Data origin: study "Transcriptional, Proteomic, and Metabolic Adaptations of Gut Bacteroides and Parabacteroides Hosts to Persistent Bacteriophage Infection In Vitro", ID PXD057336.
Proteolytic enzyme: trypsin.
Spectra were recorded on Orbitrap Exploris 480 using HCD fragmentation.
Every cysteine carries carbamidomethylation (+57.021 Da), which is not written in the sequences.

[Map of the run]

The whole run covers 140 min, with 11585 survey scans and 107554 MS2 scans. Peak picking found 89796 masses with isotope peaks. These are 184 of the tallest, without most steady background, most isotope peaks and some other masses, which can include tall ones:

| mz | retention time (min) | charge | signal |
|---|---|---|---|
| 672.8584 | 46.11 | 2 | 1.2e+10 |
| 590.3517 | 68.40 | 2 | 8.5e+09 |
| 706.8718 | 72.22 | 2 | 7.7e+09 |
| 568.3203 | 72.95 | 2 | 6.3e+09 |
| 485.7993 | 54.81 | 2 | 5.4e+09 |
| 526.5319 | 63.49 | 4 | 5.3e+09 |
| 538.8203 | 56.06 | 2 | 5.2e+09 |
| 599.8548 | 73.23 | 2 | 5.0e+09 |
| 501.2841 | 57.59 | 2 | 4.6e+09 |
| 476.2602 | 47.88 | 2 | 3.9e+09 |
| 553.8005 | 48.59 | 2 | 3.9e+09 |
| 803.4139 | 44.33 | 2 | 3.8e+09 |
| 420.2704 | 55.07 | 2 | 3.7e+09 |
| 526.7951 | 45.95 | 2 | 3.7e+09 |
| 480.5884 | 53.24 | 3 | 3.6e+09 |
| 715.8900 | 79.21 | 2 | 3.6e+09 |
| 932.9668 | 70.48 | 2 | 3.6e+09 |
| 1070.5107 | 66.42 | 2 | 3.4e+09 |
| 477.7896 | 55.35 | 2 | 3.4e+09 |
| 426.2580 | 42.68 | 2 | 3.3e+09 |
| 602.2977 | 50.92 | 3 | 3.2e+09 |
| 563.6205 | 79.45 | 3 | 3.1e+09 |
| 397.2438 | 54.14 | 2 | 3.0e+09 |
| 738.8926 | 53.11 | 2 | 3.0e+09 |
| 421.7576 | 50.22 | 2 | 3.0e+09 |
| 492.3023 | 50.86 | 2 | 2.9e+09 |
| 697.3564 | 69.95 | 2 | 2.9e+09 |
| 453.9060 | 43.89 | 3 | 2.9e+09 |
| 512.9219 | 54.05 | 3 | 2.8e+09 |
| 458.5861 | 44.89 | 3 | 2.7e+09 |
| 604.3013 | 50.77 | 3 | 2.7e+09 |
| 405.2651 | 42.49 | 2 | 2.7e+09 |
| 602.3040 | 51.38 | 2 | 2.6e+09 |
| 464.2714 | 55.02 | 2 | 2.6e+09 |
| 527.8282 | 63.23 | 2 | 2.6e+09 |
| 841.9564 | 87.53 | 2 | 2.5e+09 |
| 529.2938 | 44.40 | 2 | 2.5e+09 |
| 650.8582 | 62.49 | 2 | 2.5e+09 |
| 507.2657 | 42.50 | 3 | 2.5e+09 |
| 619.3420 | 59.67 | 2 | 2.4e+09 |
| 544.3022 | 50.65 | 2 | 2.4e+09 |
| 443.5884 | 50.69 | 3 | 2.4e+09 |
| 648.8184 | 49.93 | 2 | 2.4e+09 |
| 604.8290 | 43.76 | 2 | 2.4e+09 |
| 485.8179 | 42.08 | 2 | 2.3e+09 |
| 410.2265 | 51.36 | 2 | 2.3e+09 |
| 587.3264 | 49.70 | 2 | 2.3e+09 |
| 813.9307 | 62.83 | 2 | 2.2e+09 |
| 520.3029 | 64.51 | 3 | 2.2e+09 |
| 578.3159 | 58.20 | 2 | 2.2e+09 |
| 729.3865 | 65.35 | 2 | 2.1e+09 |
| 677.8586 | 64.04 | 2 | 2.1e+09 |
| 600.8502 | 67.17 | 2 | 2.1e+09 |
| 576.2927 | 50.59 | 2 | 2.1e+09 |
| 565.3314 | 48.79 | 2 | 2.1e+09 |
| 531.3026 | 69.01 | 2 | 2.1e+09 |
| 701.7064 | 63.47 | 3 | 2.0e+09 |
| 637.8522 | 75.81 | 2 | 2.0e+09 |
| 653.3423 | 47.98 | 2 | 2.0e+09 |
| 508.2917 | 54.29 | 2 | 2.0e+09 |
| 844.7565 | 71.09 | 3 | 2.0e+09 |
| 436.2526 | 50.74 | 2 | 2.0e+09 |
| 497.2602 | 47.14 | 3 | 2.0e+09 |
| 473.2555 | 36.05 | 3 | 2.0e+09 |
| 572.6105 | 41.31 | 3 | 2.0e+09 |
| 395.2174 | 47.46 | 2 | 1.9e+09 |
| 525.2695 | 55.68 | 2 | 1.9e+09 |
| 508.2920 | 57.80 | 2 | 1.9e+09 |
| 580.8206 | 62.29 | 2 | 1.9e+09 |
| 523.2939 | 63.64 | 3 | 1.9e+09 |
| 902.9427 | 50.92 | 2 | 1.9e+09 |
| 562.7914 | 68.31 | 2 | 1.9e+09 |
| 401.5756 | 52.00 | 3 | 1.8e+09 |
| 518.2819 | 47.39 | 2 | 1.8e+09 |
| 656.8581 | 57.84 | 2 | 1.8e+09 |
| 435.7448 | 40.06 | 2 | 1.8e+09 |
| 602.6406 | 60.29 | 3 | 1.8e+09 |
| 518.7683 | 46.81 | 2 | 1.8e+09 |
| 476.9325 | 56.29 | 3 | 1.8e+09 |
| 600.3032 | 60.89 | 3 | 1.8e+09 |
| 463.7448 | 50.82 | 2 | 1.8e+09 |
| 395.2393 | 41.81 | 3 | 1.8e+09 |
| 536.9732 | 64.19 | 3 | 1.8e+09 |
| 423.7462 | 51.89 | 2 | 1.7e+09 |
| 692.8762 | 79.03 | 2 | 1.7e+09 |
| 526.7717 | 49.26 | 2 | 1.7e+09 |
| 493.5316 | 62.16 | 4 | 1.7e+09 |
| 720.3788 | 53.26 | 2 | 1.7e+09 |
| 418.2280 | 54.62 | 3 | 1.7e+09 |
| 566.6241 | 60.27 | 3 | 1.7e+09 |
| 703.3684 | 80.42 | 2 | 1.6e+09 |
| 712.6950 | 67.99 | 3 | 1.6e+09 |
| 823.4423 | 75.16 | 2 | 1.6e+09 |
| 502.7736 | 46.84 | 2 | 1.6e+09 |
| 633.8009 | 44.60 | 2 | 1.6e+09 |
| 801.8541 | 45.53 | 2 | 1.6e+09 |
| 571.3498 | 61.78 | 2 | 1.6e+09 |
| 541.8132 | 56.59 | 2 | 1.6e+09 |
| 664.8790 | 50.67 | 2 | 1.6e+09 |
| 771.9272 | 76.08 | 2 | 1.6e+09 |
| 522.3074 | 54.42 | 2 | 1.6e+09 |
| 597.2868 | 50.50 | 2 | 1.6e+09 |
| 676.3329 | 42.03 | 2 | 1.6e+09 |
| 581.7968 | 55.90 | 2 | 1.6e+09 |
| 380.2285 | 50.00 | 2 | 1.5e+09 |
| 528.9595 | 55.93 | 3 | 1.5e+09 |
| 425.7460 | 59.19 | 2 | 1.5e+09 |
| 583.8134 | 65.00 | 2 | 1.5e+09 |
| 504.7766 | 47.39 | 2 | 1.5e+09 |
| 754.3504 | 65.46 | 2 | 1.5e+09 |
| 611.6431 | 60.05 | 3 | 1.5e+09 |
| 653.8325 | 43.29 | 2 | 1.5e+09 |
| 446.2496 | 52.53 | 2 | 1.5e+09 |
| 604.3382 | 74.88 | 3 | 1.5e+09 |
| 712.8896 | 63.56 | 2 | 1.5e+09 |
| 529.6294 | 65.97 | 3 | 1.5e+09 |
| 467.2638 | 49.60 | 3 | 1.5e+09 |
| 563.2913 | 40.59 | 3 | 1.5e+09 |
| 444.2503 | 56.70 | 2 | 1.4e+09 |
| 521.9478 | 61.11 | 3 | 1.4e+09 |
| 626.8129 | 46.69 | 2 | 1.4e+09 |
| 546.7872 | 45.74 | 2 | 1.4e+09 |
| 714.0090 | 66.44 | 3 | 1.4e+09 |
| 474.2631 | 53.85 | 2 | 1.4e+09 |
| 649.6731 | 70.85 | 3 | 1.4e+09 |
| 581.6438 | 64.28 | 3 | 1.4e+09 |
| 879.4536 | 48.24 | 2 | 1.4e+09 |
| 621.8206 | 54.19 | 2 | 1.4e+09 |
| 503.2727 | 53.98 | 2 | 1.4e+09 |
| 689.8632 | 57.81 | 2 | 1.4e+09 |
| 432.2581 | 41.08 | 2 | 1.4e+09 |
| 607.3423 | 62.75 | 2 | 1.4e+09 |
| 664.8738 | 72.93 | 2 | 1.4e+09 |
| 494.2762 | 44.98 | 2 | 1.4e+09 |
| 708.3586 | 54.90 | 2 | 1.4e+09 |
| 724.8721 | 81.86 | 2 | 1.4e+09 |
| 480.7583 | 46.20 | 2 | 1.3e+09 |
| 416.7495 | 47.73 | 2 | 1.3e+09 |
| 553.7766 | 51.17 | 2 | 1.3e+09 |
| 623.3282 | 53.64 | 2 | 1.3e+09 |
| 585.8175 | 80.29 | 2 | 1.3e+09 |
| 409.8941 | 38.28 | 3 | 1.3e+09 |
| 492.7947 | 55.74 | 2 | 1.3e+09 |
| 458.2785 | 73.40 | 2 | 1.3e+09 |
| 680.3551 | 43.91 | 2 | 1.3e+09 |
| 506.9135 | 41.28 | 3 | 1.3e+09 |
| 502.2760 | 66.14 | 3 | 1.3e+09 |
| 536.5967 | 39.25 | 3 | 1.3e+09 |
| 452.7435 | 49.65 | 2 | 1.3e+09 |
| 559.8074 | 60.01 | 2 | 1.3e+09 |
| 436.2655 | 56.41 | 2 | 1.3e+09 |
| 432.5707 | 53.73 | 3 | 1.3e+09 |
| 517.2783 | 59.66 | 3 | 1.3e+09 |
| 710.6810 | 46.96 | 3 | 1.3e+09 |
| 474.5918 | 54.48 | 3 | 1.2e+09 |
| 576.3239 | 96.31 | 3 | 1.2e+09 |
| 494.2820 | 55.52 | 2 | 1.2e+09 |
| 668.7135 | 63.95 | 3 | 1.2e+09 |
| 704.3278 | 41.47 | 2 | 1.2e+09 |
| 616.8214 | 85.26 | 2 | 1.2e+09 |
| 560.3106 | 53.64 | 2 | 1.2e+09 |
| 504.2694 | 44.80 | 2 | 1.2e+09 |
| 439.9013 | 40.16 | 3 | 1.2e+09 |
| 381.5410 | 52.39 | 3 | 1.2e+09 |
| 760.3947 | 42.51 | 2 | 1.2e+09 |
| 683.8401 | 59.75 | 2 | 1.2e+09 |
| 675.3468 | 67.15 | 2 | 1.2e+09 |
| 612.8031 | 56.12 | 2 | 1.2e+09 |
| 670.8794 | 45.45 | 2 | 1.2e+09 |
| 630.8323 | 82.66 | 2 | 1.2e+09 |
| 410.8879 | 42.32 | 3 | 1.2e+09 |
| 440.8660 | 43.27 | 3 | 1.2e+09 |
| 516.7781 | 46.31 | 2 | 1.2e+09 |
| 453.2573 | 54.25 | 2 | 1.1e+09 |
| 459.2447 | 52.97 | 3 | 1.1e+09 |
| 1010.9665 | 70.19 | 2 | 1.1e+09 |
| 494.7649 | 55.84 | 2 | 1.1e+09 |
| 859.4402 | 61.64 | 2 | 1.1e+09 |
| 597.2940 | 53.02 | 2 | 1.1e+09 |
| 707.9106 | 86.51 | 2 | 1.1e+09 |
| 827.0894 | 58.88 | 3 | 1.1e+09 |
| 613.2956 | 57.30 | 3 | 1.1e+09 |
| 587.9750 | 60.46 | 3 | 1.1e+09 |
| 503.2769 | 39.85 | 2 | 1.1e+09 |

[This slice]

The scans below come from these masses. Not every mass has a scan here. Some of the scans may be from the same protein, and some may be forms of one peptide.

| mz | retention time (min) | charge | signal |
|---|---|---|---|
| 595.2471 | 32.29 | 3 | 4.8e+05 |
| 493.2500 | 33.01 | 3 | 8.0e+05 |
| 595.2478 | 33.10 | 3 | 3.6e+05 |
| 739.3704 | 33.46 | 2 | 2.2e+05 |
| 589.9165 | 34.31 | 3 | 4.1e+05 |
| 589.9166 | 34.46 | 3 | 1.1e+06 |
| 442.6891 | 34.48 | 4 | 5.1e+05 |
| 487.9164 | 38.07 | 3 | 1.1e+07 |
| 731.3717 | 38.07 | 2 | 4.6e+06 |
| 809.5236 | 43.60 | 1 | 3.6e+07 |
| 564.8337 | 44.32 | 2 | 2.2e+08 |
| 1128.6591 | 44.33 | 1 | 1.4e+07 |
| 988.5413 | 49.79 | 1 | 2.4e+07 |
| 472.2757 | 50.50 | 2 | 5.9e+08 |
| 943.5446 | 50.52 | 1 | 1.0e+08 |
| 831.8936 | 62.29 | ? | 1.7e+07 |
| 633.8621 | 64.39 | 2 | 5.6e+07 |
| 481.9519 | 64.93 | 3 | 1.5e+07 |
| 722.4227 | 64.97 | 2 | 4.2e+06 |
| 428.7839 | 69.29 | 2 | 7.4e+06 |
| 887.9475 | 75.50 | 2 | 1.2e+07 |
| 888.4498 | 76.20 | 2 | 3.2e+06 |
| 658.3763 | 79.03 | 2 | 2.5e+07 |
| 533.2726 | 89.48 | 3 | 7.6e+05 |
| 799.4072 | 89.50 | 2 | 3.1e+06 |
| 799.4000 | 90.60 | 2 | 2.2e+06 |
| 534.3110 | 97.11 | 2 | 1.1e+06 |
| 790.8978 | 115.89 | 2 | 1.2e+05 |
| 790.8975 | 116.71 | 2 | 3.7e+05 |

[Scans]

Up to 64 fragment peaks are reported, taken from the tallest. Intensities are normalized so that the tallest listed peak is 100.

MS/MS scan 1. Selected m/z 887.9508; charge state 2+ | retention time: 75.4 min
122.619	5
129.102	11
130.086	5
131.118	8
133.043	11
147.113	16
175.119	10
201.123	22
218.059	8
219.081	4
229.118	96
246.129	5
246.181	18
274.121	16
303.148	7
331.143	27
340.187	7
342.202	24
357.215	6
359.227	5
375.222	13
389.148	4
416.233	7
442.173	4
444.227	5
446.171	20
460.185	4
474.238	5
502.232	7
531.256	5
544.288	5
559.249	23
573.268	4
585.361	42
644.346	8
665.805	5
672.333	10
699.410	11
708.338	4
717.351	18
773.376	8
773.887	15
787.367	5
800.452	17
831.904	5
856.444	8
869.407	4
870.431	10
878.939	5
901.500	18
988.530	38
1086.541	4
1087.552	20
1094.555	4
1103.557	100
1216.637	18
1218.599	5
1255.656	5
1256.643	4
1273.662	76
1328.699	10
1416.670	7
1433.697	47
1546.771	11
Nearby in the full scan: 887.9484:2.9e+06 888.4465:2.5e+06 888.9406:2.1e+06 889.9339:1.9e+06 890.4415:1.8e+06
Candidate peptides:
  VEICGIDSTTNPIEVK 99%
Source protein: ABC transporter ATP-binding protein (DWX27_05225, A0A3E4IQ09, Bacteroides intestinalis)
Explained peaks: 147.113 is y1; 246.181 is y2; 375.222 is y3; 585.361 is y5; 699.410 is y6; 800.452 is y7; 901.500 is y8; 988.530 is y9; 1103.557 is y10; 1216.637 is y11; 1273.662 is y12; 1433.697 is y13; 717.351 is y13²⁺; 1546.771 is y14; 773.887 is y14²⁺; 229.118 is b2; 342.202 is b3; 502.232 is b4; 559.249 is b5; 672.333 is b6; 787.367 is b7; 129.102 is y1-H2O; 130.086 is y1-NH3; 357.215 is y3-H2O; 1086.541 is y10-NH3; 1255.656 is y12-H2O; 1256.643 is y12-NH3; 1416.670 is y13-NH3; 708.338 is y13-H2O²⁺; 201.123 is a2; 474.238 is a4; 531.256 is a5; 644.346 is a6; 878.939 is precursor-H2O²⁺; 218.059 is internal CG; 274.121 is internal IC; 331.143 is internal ICG; 340.187 is internal PIE; 444.227 is internal ICGI; 446.171 is internal CGID; 460.185 is internal EICG; 133.043 is C(cam) immonium

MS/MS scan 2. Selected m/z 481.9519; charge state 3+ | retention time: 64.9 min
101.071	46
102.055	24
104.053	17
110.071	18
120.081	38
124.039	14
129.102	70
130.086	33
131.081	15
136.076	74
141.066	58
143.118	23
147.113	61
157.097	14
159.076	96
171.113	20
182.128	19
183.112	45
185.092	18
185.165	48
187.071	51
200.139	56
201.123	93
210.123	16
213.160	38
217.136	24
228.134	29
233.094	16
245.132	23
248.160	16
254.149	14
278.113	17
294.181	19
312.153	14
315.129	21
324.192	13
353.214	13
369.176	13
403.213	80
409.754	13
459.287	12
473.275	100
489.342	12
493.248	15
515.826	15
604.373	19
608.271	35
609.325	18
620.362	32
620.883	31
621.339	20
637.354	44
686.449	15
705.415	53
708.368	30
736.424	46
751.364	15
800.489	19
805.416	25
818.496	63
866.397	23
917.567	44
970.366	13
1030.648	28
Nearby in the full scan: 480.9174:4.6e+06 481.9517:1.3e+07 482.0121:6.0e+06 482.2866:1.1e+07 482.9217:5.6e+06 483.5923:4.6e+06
Candidate peptides:
  GEQVIVLTDLTKK 99%
Source protein: ABC transporter ATP-binding protein (DWX27_05225, A0A3E4IQ09, Bacteroides intestinalis)
Explained peaks: 147.113 is y1; 489.342 is y4; 604.373 is y5; 705.415 is y6; 353.214 is y6²⁺; 818.496 is y7; 409.754 is y7²⁺; 917.567 is y8; 459.287 is y8²⁺; 1030.648 is y9; 515.826 is y9²⁺; 187.071 is b2; 315.129 is b3; 129.102 is y1-H2O; 130.086 is y1-NH3; 800.489 is y7-H2O; 620.883 is y11-NH3²⁺; 609.325 is b6-NH3; 159.076 is a2; 101.071 is Q immonium; 102.055 is E immonium

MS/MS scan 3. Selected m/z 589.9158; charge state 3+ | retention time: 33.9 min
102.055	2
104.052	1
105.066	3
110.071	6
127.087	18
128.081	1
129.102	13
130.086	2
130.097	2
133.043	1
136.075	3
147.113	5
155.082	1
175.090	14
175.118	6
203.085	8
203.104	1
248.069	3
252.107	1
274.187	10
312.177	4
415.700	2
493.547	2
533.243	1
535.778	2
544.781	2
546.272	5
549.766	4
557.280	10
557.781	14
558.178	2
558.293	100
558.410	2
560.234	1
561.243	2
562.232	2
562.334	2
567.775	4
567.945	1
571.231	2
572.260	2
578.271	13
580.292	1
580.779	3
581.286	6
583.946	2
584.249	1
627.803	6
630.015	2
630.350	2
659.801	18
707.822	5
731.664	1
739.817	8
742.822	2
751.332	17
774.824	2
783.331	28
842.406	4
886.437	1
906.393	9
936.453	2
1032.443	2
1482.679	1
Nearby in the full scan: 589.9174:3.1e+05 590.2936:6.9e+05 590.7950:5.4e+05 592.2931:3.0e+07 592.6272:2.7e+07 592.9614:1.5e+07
Candidate peptides:
  AMSCYGGRPAM(ox)EEHR 99%
Source protein: ATP-dependent RNA helicase DbpA (dbpA, A0A6N2SJ37, Bacteroides intestinalis)
Explained peaks: 175.118 is y1; 312.177 is y2; 549.766 is y9²⁺; 578.271 is y10²⁺; 659.801 is y11²⁺; 739.817 is y12²⁺; 493.547 is y12³⁺; 783.331 is y13²⁺; 203.085 is b2; 546.272 is y10-CH4SO²⁺; 627.803 is y11-CH4SO²⁺; 707.822 is y12-CH4SO²⁺; 751.332 is y13-CH4SO²⁺; 774.824 is y13-NH3²⁺; 175.090 is a2; 584.249 is precursor-NH3³⁺; 102.055 is E immonium; 104.052 is M immonium; 110.071 is H immonium; 133.043 is C(cam) immonium; 136.075 is Y immonium

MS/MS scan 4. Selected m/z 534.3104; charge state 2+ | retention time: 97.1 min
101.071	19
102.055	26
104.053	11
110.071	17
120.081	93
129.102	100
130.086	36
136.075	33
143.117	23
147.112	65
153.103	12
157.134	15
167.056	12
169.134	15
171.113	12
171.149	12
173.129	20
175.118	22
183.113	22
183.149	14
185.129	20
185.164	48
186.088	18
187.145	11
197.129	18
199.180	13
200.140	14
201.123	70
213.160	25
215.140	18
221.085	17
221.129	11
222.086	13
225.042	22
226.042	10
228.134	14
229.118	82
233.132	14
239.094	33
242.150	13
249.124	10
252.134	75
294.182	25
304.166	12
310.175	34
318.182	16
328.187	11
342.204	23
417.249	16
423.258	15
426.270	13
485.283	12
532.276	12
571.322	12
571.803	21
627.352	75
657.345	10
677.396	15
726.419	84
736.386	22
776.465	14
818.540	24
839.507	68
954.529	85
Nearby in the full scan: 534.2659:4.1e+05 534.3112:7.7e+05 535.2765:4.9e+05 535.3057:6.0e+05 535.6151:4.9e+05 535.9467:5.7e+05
Candidate peptides:
  IDIVGFLYK 99%
Source protein: ATP-dependent RNA helicase DbpA (dbpA, A0A6N2SJ37, Bacteroides intestinalis)
Explained peaks: 147.112 is y1; 310.175 is y2; 423.258 is y3; 627.352 is y5; 726.419 is y6; 839.507 is y7; 954.529 is y8; 229.118 is b2; 342.204 is b3; 129.102 is y1-H2O; 130.086 is y1-NH3; 201.123 is a2; 185.164 is internal IV-CO; 213.160 is internal IV; 304.166 is internal VGF; 318.182 is internal GFL; 328.187 is internal DIV; 417.249 is internal IVGF; 120.081 is F immonium; 136.075 is Y immonium

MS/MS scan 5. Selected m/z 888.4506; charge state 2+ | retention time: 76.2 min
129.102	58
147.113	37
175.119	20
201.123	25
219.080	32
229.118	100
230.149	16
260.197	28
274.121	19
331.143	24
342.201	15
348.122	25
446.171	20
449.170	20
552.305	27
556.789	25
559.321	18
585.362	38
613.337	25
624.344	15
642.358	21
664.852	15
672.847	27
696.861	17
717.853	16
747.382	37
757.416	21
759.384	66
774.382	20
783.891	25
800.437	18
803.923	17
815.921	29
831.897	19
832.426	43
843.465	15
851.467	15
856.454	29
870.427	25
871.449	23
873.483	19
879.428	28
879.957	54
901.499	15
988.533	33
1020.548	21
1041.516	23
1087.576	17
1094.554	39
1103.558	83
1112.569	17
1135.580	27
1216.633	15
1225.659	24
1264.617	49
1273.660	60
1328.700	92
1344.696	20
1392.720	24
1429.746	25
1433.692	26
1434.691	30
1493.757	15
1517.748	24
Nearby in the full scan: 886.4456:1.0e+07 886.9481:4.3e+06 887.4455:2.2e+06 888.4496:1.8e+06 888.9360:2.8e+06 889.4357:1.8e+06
Candidate peptides:
  VEICGIDSTTNPIEVK via the M+1 peak 99%
Source protein: ABC transporter ATP-binding protein (DWX27_05225, A0A3E4IQ09, Bacteroides intestinalis)
Explained peaks: 147.113 is y1; 585.362 is y5; 901.499 is y8; 988.533 is y9; 1103.558 is y10; 1216.633 is y11; 1273.660 is y12; 1433.692 is y13; 229.118 is b2; 342.201 is b3; 129.102 is y1-H2O; 201.123 is a2; 879.428 is precursor-NH3²⁺; 331.143 is internal ICG; 446.171 is internal CGID; 1434.691 is y13 isotope

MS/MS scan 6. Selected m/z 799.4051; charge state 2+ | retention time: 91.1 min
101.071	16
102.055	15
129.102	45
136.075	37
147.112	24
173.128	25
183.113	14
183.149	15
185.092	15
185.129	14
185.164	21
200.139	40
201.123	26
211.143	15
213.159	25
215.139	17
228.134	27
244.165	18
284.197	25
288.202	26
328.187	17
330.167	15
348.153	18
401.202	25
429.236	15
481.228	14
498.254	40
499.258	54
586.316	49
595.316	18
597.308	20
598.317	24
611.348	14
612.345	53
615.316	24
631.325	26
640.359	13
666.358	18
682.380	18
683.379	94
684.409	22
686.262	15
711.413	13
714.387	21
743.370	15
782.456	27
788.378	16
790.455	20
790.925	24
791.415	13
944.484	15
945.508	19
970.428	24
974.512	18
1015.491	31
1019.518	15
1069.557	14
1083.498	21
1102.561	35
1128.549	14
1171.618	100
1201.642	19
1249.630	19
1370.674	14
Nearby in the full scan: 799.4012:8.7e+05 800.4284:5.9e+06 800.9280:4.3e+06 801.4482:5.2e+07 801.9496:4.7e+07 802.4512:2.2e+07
Candidate peptides:
  QVELIDVYNDYVK 50%
Source protein: ABC transporter ATP-binding protein (DWX27_05225, A0A3E4IQ09, Bacteroides intestinalis), if the peptide is right
Explained peaks: 147.112 is y1; 1015.491 is y8; 1128.549 is y9; 1370.674 is y11; 228.134 is b2; 129.102 is y1-H2O; 101.071 is a1; 200.139 is a2; 102.055 is E immonium; 136.075 is Y immonium

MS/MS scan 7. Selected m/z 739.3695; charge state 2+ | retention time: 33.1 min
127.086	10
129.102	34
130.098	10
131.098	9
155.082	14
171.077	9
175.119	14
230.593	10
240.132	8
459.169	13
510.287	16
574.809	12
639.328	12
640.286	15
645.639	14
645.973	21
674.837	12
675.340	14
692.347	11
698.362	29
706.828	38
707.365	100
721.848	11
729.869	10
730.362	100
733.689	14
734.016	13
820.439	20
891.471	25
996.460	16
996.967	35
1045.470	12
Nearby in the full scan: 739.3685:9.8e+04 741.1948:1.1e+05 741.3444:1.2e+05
Candidate peptides:
  EAEEKAKELM(ox)QR 99%
Source protein: ABC transporter ATP-binding protein (DWX27_05225, A0A3E4IQ09, Bacteroides intestinalis)
Explained peaks: 175.119 is y1; 692.347 is y5; 820.439 is y6; 891.471 is y7; 510.287 is y8²⁺; 574.809 is y9²⁺; 639.328 is y10²⁺; 459.169 is b4; 640.286 is b6-H2O; 707.365 is precursor-CH4SO²⁺; 730.362 is precursor-H2O²⁺

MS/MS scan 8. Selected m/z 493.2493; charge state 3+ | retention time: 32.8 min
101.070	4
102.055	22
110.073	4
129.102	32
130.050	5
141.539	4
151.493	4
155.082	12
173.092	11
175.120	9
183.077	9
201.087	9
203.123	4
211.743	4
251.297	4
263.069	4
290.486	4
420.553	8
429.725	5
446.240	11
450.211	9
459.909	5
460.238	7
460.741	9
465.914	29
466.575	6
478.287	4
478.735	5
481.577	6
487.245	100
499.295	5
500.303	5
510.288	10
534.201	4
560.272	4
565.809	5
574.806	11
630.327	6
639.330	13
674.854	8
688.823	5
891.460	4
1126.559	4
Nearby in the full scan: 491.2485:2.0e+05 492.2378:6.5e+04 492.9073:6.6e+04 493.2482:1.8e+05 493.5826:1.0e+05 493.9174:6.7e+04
The same neutral mass as scan 7, at another charge and at about the same time. Shared peaks include scan 7's y1, y7, y8²⁺, y9²⁺ and y10²⁺.
Candidate peptides:
  EAEEKAKELM(ox)QR 99%
Source protein: ABC transporter ATP-binding protein (DWX27_05225, A0A3E4IQ09, Bacteroides intestinalis)
Explained peaks: 175.120 is y1; 450.211 is y3; 891.460 is y7; 446.240 is y7²⁺; 510.288 is y8²⁺; 574.806 is y9²⁺; 639.330 is y10²⁺; 674.854 is y11²⁺; 201.087 is b2; 499.295 is y4-CH4SO; 478.287 is y8-CH4SO²⁺; 565.809 is y9-H2O²⁺; 630.327 is y10-H2O²⁺; 183.077 is b2-H2O; 102.055 is a1; 173.092 is a2; 487.245 is precursor-H2O³⁺; 101.070 is Q immonium

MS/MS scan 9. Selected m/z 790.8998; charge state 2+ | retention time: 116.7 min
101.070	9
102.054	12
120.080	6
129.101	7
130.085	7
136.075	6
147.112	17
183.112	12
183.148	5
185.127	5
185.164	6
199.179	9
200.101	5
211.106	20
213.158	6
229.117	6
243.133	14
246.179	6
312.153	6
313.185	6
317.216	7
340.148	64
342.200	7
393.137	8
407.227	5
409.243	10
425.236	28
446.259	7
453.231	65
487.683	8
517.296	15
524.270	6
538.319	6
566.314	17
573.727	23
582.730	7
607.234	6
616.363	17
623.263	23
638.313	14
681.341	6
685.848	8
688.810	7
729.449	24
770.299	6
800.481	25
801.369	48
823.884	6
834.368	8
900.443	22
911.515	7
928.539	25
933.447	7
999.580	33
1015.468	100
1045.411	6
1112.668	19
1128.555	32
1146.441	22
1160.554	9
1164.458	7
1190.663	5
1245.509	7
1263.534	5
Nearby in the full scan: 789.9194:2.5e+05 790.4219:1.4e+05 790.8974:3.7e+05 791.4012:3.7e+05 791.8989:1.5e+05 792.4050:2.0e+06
Candidate peptides:
  (pyro)-QVELIDVYNDYVK 90%
Source protein: ABC transporter ATP-binding protein (DWX27_05225, A0A3E4IQ09, Bacteroides intestinalis)
Explained peaks: 147.112 is y1; 246.179 is y2; 409.243 is y3; 524.270 is y4; 638.313 is y5; 801.369 is y6; 900.443 is y7; 1015.468 is y8; 1128.555 is y9; 685.848 is y11²⁺; 211.106 is b2; 340.148 is b3; 453.231 is b4; 566.314 is b5; 681.341 is b6; 129.101 is y1-H2O; 130.085 is y1-NH3; 183.112 is a2; 312.153 is a3; 425.236 is a4; 538.319 is a5; 229.117 is internal VE; 243.133 is internal EL; 342.200 is internal VEL; 393.137 is internal YND; 101.070 is Q immonium; 102.054 is E immonium; 136.075 is Y immonium

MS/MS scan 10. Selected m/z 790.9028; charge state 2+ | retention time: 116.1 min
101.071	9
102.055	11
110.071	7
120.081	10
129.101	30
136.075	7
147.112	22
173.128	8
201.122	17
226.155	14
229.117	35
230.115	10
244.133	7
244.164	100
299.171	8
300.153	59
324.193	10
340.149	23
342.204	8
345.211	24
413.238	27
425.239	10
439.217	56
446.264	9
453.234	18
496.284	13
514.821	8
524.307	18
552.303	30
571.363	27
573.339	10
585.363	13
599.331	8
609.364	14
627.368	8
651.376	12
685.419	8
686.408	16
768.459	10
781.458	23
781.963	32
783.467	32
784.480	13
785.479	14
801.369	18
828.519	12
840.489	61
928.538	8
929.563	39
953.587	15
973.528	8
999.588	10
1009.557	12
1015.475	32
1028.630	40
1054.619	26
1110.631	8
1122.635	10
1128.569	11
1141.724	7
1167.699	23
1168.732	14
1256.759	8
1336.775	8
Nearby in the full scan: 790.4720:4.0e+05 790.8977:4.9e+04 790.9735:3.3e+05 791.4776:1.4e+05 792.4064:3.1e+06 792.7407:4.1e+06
Same precursor as scan 9. The peaks in common include scan 9's b3, b4, y1, y6, y8 and y9.
Candidate peptides:
  (pyro)-QVELIDVYNDYVK 90%
Source protein: ABC transporter ATP-binding protein (DWX27_05225, A0A3E4IQ09, Bacteroides intestinalis)
Explained peaks: 147.112 is y1; 801.369 is y6; 1015.475 is y8; 1128.569 is y9; 340.149 is b3; 453.234 is b4; 129.101 is y1-H2O; 425.239 is a4; 101.071 is Q immonium; 102.055 is E immonium; 136.075 is Y immonium
Likely co-fragmented peptide: DLAILTLGPIGNIAAK, charge 2, m/z 790.48; its peaks: 229.117 is b2; 300.153 is b3; 413.238 is b4; 627.368 is b6; 783.467 is y8; 840.489 is y9; 1054.619 is y11; 1167.699 is y12

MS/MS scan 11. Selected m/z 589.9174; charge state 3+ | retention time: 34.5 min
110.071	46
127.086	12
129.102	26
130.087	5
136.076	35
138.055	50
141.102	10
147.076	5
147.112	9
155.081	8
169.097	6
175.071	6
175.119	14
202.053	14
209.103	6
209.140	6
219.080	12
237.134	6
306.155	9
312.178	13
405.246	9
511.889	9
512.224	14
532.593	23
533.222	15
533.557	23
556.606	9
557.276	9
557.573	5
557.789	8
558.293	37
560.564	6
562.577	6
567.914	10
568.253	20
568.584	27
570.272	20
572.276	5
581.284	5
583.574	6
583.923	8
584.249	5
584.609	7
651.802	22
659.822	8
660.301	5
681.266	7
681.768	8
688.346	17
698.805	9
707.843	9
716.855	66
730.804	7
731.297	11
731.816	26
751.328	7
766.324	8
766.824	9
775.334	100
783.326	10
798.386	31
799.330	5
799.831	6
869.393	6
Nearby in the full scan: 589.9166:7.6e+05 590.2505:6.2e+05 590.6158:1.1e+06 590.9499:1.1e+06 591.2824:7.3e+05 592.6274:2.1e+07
Candidate peptides:
  AM(ox)SCYGGRPAMEEHR 99%
Source protein: ATP-dependent RNA helicase DbpA (dbpA, A0A6N2SJ37, Bacteroides intestinalis)
Explained peaks: 175.119 is y1; 312.178 is y2; 869.393 is y7; 651.802 is y11²⁺; 731.816 is y12²⁺; 775.334 is y13²⁺; 219.080 is b2; 766.324 is y13-H2O²⁺; 766.824 is y13-NH3²⁺; 155.081 is b2-CH4SO; 568.584 is precursor-CH4SO³⁺; 110.071 is H immonium; 136.076 is Y immonium

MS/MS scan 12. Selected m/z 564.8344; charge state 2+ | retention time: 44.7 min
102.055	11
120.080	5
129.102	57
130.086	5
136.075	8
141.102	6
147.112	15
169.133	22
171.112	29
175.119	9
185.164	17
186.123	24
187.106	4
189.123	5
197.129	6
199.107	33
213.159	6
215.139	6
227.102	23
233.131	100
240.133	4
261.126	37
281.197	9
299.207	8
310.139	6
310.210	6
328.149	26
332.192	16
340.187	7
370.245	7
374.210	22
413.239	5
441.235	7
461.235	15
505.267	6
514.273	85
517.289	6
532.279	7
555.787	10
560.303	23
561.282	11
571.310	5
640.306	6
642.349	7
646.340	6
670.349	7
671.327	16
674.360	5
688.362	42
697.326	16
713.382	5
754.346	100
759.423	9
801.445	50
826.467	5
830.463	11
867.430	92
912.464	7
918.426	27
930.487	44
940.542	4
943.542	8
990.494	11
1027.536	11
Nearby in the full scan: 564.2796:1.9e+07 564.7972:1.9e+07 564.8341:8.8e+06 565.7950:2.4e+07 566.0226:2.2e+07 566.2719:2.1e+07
Candidate peptides:
  GKLAIEKEAAV 90%
Source protein: Large ribosomal subunit protein bL32 (rpmF, Q8A138, Bacteroides thetaiotaomicron)
Explained peaks: 189.123 is y2; 646.340 is y6; 759.423 is y7; 830.463 is y8; 943.542 is y9; 186.123 is b2; 299.207 is b3; 370.245 is b4; 940.542 is b9; 171.112 is y2-H2O; 281.197 is b3-H2O; 102.055 is E immonium

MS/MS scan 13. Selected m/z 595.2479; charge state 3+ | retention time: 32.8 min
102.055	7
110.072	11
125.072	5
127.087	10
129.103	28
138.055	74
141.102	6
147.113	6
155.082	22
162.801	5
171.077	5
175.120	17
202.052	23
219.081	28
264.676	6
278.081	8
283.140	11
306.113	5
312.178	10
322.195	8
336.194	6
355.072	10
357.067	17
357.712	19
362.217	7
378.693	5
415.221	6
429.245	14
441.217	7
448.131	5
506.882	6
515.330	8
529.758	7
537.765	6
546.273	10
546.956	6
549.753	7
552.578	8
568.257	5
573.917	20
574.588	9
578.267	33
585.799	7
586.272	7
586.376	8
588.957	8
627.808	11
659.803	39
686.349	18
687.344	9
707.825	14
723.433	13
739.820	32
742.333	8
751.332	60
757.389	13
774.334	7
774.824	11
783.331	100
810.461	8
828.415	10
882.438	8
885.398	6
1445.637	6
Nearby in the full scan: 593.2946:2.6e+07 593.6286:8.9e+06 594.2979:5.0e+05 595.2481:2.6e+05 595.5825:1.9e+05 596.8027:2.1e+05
Against scan 11, the neutral mass is about 15.99 Da heavier. Recurring here: that scan's b2, y1 and y2. Shifted by that mass, divided by the ion's charge: scan 11's y7 to 885.398, y11²⁺ to 659.803, y12²⁺ to 739.820, y13²⁺ to 783.331.
Candidate peptides:
  AM(ox)SCYGGRPAM(ox)EEHR 99%
Source protein: ATP-dependent RNA helicase DbpA (dbpA, A0A6N2SJ37, Bacteroides intestinalis)
Explained peaks: 175.120 is y1; 312.178 is y2; 441.217 is y3; 885.398 is y7; 549.753 is y9²⁺; 578.267 is y10²⁺; 659.803 is y11²⁺; 739.820 is y12²⁺; 783.331 is y13²⁺; 219.081 is b2; 306.113 is b3; 546.273 is y10-CH4SO²⁺; 627.808 is y11-CH4SO²⁺; 707.825 is y12-CH4SO²⁺; 751.332 is y13-CH4SO²⁺; 774.334 is y13-H2O²⁺; 774.824 is y13-NH3²⁺; 155.082 is b2-CH4SO; 448.131 is b4-H2O; 573.917 is precursor-CH4SO³⁺; 102.055 is E immonium; 110.072 is H immonium

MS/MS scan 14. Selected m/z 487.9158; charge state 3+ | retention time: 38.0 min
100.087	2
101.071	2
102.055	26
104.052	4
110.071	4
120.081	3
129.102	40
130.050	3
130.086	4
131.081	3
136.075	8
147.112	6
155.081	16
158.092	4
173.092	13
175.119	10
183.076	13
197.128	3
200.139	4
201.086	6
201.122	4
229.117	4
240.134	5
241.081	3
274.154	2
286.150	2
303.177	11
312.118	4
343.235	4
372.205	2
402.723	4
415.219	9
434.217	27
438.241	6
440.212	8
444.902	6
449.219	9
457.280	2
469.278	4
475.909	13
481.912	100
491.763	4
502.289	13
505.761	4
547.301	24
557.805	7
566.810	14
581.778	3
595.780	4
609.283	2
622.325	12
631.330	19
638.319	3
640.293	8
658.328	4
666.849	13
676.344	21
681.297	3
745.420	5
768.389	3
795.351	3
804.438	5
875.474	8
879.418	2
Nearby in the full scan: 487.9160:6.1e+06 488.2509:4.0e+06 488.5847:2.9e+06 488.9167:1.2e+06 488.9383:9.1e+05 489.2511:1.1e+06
Compared with scan 7, this peptide measures about 16.00 Da lighter. Recurring here: that scan's y1. Shifted by that mass, divided by the ion's charge: that scan's y5 to 676.344, y6 to 804.438, y7 to 875.474, y8²⁺ to 502.289, y9²⁺ to 566.810.
Candidate peptides:
  EAEEKAKELMQR 99%
Source protein: ABC transporter ATP-binding protein (DWX27_05225, A0A3E4IQ09, Bacteroides intestinalis)
Explained peaks: 175.119 is y1; 303.177 is y2; 434.217 is y3; 547.301 is y4; 274.154 is y4²⁺; 676.344 is y5; 804.438 is y6; 402.723 is y6²⁺; 875.474 is y7; 438.241 is y7²⁺; 502.289 is y8²⁺; 566.810 is y9²⁺; 631.330 is y10²⁺; 666.849 is y11²⁺; 444.902 is y11³⁺; 201.086 is b2; 158.092 is y1-NH3; 286.150 is y2-NH3; 658.328 is y5-H2O; 557.805 is y9-H2O²⁺; 622.325 is y10-H2O²⁺; 183.076 is b2-H2O; 312.118 is b3-H2O; 640.293 is b6-H2O; 768.389 is b7-H2O; 449.219 is b8-H2O²⁺; 505.761 is b9-H2O²⁺; 102.055 is a1; 173.092 is a2; 481.912 is precursor-H2O³⁺; 200.139 is internal KA; 101.071 is Q immonium; 104.052 is M immonium

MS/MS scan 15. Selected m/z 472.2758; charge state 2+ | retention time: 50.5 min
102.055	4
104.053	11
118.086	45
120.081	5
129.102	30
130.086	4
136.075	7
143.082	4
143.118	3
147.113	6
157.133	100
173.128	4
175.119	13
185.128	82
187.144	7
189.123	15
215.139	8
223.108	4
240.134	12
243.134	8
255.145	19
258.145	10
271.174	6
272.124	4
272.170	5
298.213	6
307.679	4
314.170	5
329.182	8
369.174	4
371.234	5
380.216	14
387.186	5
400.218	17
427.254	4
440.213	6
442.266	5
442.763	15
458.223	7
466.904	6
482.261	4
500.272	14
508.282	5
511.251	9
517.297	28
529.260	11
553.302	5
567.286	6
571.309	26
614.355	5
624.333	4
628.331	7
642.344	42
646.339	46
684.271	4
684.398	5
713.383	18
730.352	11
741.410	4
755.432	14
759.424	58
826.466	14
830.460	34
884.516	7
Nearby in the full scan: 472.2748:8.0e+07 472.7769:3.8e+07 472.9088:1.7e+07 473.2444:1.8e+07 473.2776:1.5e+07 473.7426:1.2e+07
Against scan 12, this peptide measures about 185.12 Da lighter. The peaks in common include that scan's y2, y6, y7 and y8. Shifted by that mass: that scan's b4 to 185.128 (b2 here), b9 to 755.432 (b7 here).
Candidate peptides:
  LAIEKEAAV 99%
Source protein: Large ribosomal subunit protein bL32 (rpmF, Q8A138, Bacteroides thetaiotaomicron)
Explained peaks: 118.086 is y1; 189.123 is y2; 517.297 is y5; 646.339 is y6; 759.424 is y7; 380.216 is y7²⁺; 830.460 is y8; 185.128 is b2; 298.213 is b3; 427.254 is b4; 684.398 is b6; 755.432 is b7; 826.466 is b8; 500.272 is y5-NH3; 628.331 is y6-H2O; 741.410 is y7-H2O; 157.133 is a2; 143.082 is internal AA; 215.139 is internal IE-CO; 240.134 is internal EK-H2O; 243.134 is internal IE; 258.145 is internal EK; 272.124 is internal EAA; 314.170 is internal AIE; 329.182 is internal KEA; 369.174 is internal EKE-H2O; 387.186 is internal EKE; 400.218 is internal KEAA; 442.266 is internal AIEK; 458.223 is internal EKEA; 102.055 is E immonium

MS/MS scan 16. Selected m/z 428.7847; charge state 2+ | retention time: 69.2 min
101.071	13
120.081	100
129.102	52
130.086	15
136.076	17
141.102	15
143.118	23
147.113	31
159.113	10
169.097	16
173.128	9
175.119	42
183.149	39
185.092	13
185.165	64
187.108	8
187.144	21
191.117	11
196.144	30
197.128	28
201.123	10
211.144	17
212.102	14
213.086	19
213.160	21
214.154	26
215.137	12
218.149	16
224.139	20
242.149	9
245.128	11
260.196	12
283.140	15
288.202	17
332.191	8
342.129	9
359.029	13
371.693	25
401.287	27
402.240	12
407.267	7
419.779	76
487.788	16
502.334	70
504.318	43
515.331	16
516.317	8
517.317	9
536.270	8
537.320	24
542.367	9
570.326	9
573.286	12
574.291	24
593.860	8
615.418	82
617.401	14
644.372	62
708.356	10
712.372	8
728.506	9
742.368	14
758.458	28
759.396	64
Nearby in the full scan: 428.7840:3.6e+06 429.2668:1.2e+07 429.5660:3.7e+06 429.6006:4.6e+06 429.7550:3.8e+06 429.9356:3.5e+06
Candidate peptides:
  QLLTLIR 95%
Source protein: ATP-dependent RNA helicase DbpA (dbpA, A0A6N2SJ37, Bacteroides intestinalis)
Explained peaks: 175.119 is y1; 288.202 is y2; 401.287 is y3; 502.334 is y4; 615.418 is y5; 728.506 is y6; 242.149 is b2; 224.139 is b2-H2O; 101.071 is a1; 214.154 is a2; 419.779 is precursor-H2O²⁺

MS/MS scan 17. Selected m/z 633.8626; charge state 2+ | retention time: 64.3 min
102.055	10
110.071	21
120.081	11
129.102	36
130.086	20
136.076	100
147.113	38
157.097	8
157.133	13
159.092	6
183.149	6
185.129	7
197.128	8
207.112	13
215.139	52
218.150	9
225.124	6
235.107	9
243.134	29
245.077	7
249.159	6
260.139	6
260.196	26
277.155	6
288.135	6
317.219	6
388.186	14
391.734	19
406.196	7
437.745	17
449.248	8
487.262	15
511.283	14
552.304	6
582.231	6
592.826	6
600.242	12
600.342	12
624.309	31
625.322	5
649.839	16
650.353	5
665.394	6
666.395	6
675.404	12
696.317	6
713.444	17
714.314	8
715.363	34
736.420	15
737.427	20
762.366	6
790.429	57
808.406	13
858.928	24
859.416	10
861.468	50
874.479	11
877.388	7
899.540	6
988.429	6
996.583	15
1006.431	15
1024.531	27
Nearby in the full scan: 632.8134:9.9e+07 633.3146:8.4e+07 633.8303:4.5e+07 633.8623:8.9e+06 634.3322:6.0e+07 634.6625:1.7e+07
Candidate peptides:
  GVNPSVIIGTPGR 90%
Source protein: ATP-dependent RNA helicase DbpA (dbpA, A0A6N2SJ37, Bacteroides intestinalis)
Explained peaks: 487.262 is y5; 600.342 is y6; 713.444 is y7; 899.540 is y9; 996.583 is y10; 157.097 is b2; 650.353 is b7-NH3; 129.102 is a2

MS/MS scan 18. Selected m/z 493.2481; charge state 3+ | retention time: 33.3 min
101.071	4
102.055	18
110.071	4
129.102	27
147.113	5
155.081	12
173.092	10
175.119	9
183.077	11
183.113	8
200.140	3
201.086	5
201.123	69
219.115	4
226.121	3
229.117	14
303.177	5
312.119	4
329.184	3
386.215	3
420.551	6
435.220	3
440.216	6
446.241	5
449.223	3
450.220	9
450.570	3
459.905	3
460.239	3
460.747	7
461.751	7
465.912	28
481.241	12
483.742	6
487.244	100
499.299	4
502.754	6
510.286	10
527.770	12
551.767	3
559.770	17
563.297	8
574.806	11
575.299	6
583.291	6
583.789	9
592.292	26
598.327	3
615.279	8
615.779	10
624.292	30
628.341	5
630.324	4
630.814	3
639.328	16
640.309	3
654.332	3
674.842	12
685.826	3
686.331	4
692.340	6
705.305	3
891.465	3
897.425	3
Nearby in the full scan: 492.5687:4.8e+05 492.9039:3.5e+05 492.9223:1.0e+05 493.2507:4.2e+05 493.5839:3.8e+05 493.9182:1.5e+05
The same neutral mass as scan 7, in a different charge state and at about the same time. Recurring here: scan 7's y1, y5, y7, y8²⁺, y9²⁺ and y10²⁺.
Candidate peptides:
  EAEEKAKELM(ox)QR 99%
Source protein: ABC transporter ATP-binding protein (DWX27_05225, A0A3E4IQ09, Bacteroides intestinalis)
Explained peaks: 175.119 is y1; 303.177 is y2; 450.220 is y3; 563.297 is y4; 692.340 is y5; 891.465 is y7; 446.241 is y7²⁺; 510.286 is y8²⁺; 574.806 is y9²⁺; 639.328 is y10²⁺; 674.842 is y11²⁺; 201.086 is b2; 386.215 is y3-CH4SO; 499.299 is y4-CH4SO; 628.341 is y5-CH4SO; 630.324 is y10-H2O²⁺; 630.814 is y10-NH3²⁺; 183.077 is b2-H2O; 312.119 is b3-H2O; 897.425 is b8-H2O; 449.223 is b8-H2O²⁺; 102.055 is a1; 173.092 is a2; 487.244 is precursor-H2O³⁺; 329.184 is internal EKA; 101.071 is Q immonium

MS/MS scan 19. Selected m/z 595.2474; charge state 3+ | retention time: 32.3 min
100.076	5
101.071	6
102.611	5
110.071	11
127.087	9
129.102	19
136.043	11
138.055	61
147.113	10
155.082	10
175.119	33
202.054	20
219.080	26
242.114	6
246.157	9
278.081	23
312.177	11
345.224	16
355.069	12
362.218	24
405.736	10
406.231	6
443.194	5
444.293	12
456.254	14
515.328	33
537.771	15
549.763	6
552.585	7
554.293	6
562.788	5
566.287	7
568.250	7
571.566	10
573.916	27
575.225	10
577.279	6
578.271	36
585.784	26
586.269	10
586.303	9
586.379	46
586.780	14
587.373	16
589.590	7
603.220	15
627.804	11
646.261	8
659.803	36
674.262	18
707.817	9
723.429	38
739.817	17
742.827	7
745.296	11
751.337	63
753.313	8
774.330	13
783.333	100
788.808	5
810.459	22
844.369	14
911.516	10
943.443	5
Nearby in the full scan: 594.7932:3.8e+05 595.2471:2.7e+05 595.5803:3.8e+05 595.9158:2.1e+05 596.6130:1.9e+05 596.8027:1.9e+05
Same precursor as scan 13 and at about the same time. Recurring here: that scan's b2, y1, y2, y9²⁺, y10²⁺, y11²⁺, y12²⁺ and y13²⁺.
Candidate peptides:
  AM(ox)SCYGGRPAM(ox)EEHR 99%
Source protein: ATP-dependent RNA helicase DbpA (dbpA, A0A6N2SJ37, Bacteroides intestinalis)
Explained peaks: 175.119 is y1; 312.177 is y2; 443.194 is y7²⁺; 549.763 is y9²⁺; 578.271 is y10²⁺; 659.803 is y11²⁺; 739.817 is y12²⁺; 783.333 is y13²⁺; 571.566 is y14³⁺; 219.080 is b2; 627.804 is y11-CH4SO²⁺; 707.817 is y12-CH4SO²⁺; 751.337 is y13-CH4SO²⁺; 774.330 is y13-H2O²⁺; 155.082 is b2-CH4SO; 242.114 is b3-CH4SO; 573.916 is precursor-CH4SO³⁺; 110.071 is H immonium

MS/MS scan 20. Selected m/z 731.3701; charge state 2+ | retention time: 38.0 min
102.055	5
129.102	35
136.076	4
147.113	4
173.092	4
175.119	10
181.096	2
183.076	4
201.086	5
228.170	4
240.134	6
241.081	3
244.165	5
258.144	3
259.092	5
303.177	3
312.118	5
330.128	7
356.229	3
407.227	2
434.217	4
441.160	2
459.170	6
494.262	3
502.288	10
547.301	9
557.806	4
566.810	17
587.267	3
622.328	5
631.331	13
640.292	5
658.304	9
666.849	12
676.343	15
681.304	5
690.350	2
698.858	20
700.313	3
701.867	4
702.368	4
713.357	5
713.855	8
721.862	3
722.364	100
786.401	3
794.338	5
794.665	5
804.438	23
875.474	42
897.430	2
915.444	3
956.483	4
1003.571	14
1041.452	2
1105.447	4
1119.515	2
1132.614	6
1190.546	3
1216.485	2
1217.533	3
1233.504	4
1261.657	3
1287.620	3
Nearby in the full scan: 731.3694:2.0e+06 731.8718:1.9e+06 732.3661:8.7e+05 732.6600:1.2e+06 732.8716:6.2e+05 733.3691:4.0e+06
Same neutral mass as scan 14, in a different charge state and at about the same time. The peaks in common include scan 14's y4, y5, y6, y7, y8²⁺, y9²⁺, y10²⁺ and y11²⁺.
Candidate peptides:
  EAEEKAKELMQR 99%
Source protein: ABC transporter ATP-binding protein (DWX27_05225, A0A3E4IQ09, Bacteroides intestinalis)
Explained peaks: 175.119 is y1; 303.177 is y2; 434.217 is y3; 547.301 is y4; 676.343 is y5; 804.438 is y6; 875.474 is y7; 1003.571 is y8; 502.288 is y8²⁺; 1132.614 is y9; 566.810 is y9²⁺; 1261.657 is y10; 631.331 is y10²⁺; 666.849 is y11²⁺; 201.086 is b2; 330.128 is b3; 459.170 is b4; 587.267 is b5; 658.304 is b6; 786.401 is b7; 915.444 is b8; 1287.620 is b11; 557.806 is y9-H2O²⁺; 622.328 is y10-H2O²⁺; 183.076 is b2-H2O; 312.118 is b3-H2O; 441.160 is b4-H2O; 640.292 is b6-H2O; 897.430 is b8-H2O; 102.055 is a1; 173.092 is a2; 722.364 is precursor-H2O²⁺; 240.134 is internal EK-H2O; 241.081 is internal EE-H2O; 258.144 is internal EK; 259.092 is internal EE

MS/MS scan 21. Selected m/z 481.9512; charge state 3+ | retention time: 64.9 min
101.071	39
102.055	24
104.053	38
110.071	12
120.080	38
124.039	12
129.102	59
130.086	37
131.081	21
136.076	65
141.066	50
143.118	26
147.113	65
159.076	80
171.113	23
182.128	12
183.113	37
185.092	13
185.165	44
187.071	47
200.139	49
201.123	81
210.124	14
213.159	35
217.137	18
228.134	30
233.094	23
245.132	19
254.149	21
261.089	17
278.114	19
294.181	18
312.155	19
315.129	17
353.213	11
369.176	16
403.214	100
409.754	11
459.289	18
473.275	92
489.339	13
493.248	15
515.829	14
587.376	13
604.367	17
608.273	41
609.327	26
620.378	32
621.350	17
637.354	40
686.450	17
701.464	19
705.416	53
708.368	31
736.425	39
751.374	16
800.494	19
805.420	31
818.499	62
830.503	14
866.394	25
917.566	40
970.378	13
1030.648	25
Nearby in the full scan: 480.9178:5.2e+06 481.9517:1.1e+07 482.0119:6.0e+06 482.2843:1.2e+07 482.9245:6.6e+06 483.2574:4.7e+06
Same precursor as scan 2 and at about the same time. Recurring here: scan 2's y6, y6²⁺, y7, y7²⁺, y8, y8²⁺, y9 and y9²⁺.
Candidate peptides:
  GEQVIVLTDLTKK 99%
Source protein: ABC transporter ATP-binding protein (DWX27_05225, A0A3E4IQ09, Bacteroides intestinalis)
Explained peaks: 147.113 is y1; 489.339 is y4; 604.367 is y5; 705.416 is y6; 353.213 is y6²⁺; 818.499 is y7; 409.754 is y7²⁺; 917.566 is y8; 459.289 is y8²⁺; 1030.648 is y9; 515.829 is y9²⁺; 187.071 is b2; 315.129 is b3; 129.102 is y1-H2O; 130.086 is y1-NH3; 800.494 is y7-H2O; 620.378 is y11-H2O²⁺; 609.327 is b6-NH3; 159.076 is a2; 101.071 is Q immonium; 102.055 is E immonium

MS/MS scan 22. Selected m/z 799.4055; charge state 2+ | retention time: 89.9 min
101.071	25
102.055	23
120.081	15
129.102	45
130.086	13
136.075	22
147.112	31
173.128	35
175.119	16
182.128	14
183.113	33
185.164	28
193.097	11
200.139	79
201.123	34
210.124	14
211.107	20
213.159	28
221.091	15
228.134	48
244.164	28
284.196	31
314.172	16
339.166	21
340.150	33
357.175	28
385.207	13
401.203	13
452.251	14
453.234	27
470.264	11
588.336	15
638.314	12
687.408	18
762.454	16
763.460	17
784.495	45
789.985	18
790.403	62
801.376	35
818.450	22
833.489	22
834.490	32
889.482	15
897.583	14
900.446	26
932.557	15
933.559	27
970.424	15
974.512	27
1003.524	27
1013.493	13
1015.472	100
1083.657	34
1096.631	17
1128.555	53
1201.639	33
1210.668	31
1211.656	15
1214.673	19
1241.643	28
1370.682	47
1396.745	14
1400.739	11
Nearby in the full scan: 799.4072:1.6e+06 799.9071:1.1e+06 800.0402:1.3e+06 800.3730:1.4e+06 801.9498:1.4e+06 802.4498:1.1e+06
Relative to scan 10, this peptide measures about 17.01 Da heavier. Shared peaks include that scan's y1, y6, y8 and y9.
Candidate peptides:
  QVELIDVYNDYVK 99%
Source protein: ABC transporter ATP-binding protein (DWX27_05225, A0A3E4IQ09, Bacteroides intestinalis)
Explained peaks: 147.112 is y1; 638.314 is y5; 801.376 is y6; 900.446 is y7; 1015.472 is y8; 1128.555 is y9; 1241.643 is y10; 1370.682 is y11; 228.134 is b2; 357.175 is b3; 470.264 is b4; 129.102 is y1-H2O; 130.086 is y1-NH3; 210.124 is b2-H2O; 211.107 is b2-NH3; 339.166 is b3-H2O; 340.150 is b3-NH3; 452.251 is b4-H2O; 453.234 is b4-NH3; 101.071 is a1; 200.139 is a2; 790.403 is precursor-H2O²⁺; 102.055 is E immonium; 136.075 is Y immonium

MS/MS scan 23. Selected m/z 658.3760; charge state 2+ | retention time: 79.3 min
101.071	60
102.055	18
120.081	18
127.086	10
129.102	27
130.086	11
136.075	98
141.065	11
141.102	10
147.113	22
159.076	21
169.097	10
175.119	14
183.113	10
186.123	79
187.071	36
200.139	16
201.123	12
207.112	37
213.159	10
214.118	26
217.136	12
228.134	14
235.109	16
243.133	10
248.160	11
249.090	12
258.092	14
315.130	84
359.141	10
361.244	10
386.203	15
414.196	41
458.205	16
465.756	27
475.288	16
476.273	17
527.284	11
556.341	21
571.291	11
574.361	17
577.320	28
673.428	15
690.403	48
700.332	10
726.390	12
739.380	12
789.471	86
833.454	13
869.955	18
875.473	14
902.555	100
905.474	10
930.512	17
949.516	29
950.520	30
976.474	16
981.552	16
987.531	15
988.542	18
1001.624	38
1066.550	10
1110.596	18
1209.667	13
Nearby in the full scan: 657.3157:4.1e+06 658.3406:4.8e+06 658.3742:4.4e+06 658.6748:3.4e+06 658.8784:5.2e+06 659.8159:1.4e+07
Compared with scan 21, this peptide measures about 128.09 Da lighter. Shared peaks include scan 21's b2, b3 and y1. Shifted by that mass: that scan's y4 to 361.244 (y3 here), y5 to 476.273 (y4 here), y6 to 577.320 (y5 here), y7 to 690.403 (y6 here), y8 to 789.471 (y7 here).
Candidate peptides:
  GEQVIVLTDLTK 99%
Source protein: ABC transporter ATP-binding protein (DWX27_05225, A0A3E4IQ09, Bacteroides intestinalis)
Explained peaks: 147.113 is y1; 248.160 is y2; 361.244 is y3; 476.273 is y4; 577.320 is y5; 690.403 is y6; 789.471 is y7; 902.555 is y8; 1001.624 is y9; 187.071 is b2; 315.130 is b3; 414.196 is b4; 527.284 is b5; 129.102 is y1-H2O; 130.086 is y1-NH3; 556.341 is y10-H2O²⁺; 159.076 is a2; 386.203 is a4; 101.071 is Q immonium; 102.055 is E immonium
Likely co-fragmented peptide: NVPCTVIEAGPCVVTQVK, charge 3, m/z 657.67; its peaks: 214.118 is b2; 475.288 is y4; 673.428 is y6; 833.454 is y7; 930.512 is y8; 987.531 is y9

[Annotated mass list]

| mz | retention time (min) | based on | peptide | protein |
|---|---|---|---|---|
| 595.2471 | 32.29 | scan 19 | AM(ox)SCYGGRPAM(ox)EEHR | dbpA |
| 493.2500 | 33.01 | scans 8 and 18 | EAEEKAKELM(ox)QR | ABC transporter ATP-binding protein (A0A3E4IQ09) |
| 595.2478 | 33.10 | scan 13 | AM(ox)SCYGGRPAM(ox)EEHR | dbpA |
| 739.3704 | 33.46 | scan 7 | EAEEKAKELM(ox)QR | ABC transporter ATP-binding protein (A0A3E4IQ09) |
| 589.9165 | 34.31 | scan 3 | AMSCYGGRPAM(ox)EEHR | dbpA |
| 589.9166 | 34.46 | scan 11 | AM(ox)SCYGGRPAMEEHR | dbpA |
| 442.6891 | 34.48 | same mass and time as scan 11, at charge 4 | AM(ox)SCYGGRPAMEEHR | dbpA |
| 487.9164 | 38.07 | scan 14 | EAEEKAKELMQR | ABC transporter ATP-binding protein (A0A3E4IQ09) |
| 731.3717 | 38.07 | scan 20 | EAEEKAKELMQR | ABC transporter ATP-binding protein (A0A3E4IQ09) |
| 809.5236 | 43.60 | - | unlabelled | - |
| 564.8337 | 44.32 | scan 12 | GKLAIEKEAAV | rpmF |
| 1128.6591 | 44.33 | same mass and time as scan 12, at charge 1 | GKLAIEKEAAV | rpmF |
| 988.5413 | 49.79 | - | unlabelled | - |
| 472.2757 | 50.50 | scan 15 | LAIEKEAAV | rpmF |
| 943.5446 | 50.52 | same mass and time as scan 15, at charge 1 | LAIEKEAAV | rpmF |
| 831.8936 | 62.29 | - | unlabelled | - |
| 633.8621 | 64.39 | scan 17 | GVNPSVIIGTPGR | dbpA |
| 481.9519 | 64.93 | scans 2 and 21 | GEQVIVLTDLTKK | ABC transporter ATP-binding protein (A0A3E4IQ09) |
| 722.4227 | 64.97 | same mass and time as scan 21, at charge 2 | GEQVIVLTDLTKK | ABC transporter ATP-binding protein (A0A3E4IQ09) |
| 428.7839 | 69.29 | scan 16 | QLLTLIR | dbpA |
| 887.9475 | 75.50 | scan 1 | VEICGIDSTTNPIEVK | ABC transporter ATP-binding protein (A0A3E4IQ09) |
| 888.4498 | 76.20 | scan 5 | VEICGIDSTTNPIEVK via the M+1 peak | ABC transporter ATP-binding protein (A0A3E4IQ09) |
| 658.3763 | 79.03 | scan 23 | GEQVIVLTDLTK | ABC transporter ATP-binding protein (A0A3E4IQ09) |
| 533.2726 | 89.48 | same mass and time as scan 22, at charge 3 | QVELIDVYNDYVK | ABC transporter ATP-binding protein (A0A3E4IQ09) |
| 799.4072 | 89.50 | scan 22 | QVELIDVYNDYVK | ABC transporter ATP-binding protein (A0A3E4IQ09) |
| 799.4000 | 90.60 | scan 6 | QVELIDVYNDYVK (only a guess) | ABC transporter ATP-binding protein (A0A3E4IQ09), if the peptide is right |
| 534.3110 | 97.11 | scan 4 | IDIVGFLYK | dbpA |
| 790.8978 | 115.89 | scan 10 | (pyro)-QVELIDVYNDYVK | ABC transporter ATP-binding protein (A0A3E4IQ09) |
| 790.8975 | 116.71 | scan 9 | (pyro)-QVELIDVYNDYVK | ABC transporter ATP-binding protein (A0A3E4IQ09) |

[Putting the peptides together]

- Scans 1, 2, 5, 7, 8, 9, 10, 14, 18, 20, 21, 22 and 23: 5 peptides of ABC transporter ATP-binding protein (DWX27_05225, A0A3E4IQ09, Bacteroides intestinalis). These scans cover residues 2-14, 62-77, 112-123 and 228-240 of its 249 residues. Scan 6 may belong here too.
- Scans 3, 4, 11, 13, 16, 17 and 19: 4 peptides of ATP-dependent RNA helicase DbpA (dbpA, A0A6N2SJ37, Bacteroides intestinalis). These scans cover residues 89-103, 107-119, 388-396 and 426-432 of its 447 residues.
- Scans 12 and 15: 2 peptides of Large ribosomal subunit protein bL32 (rpmF, Q8A138, Bacteroides thetaiotaomicron). These scans cover residues 51-61 of its 61 residues.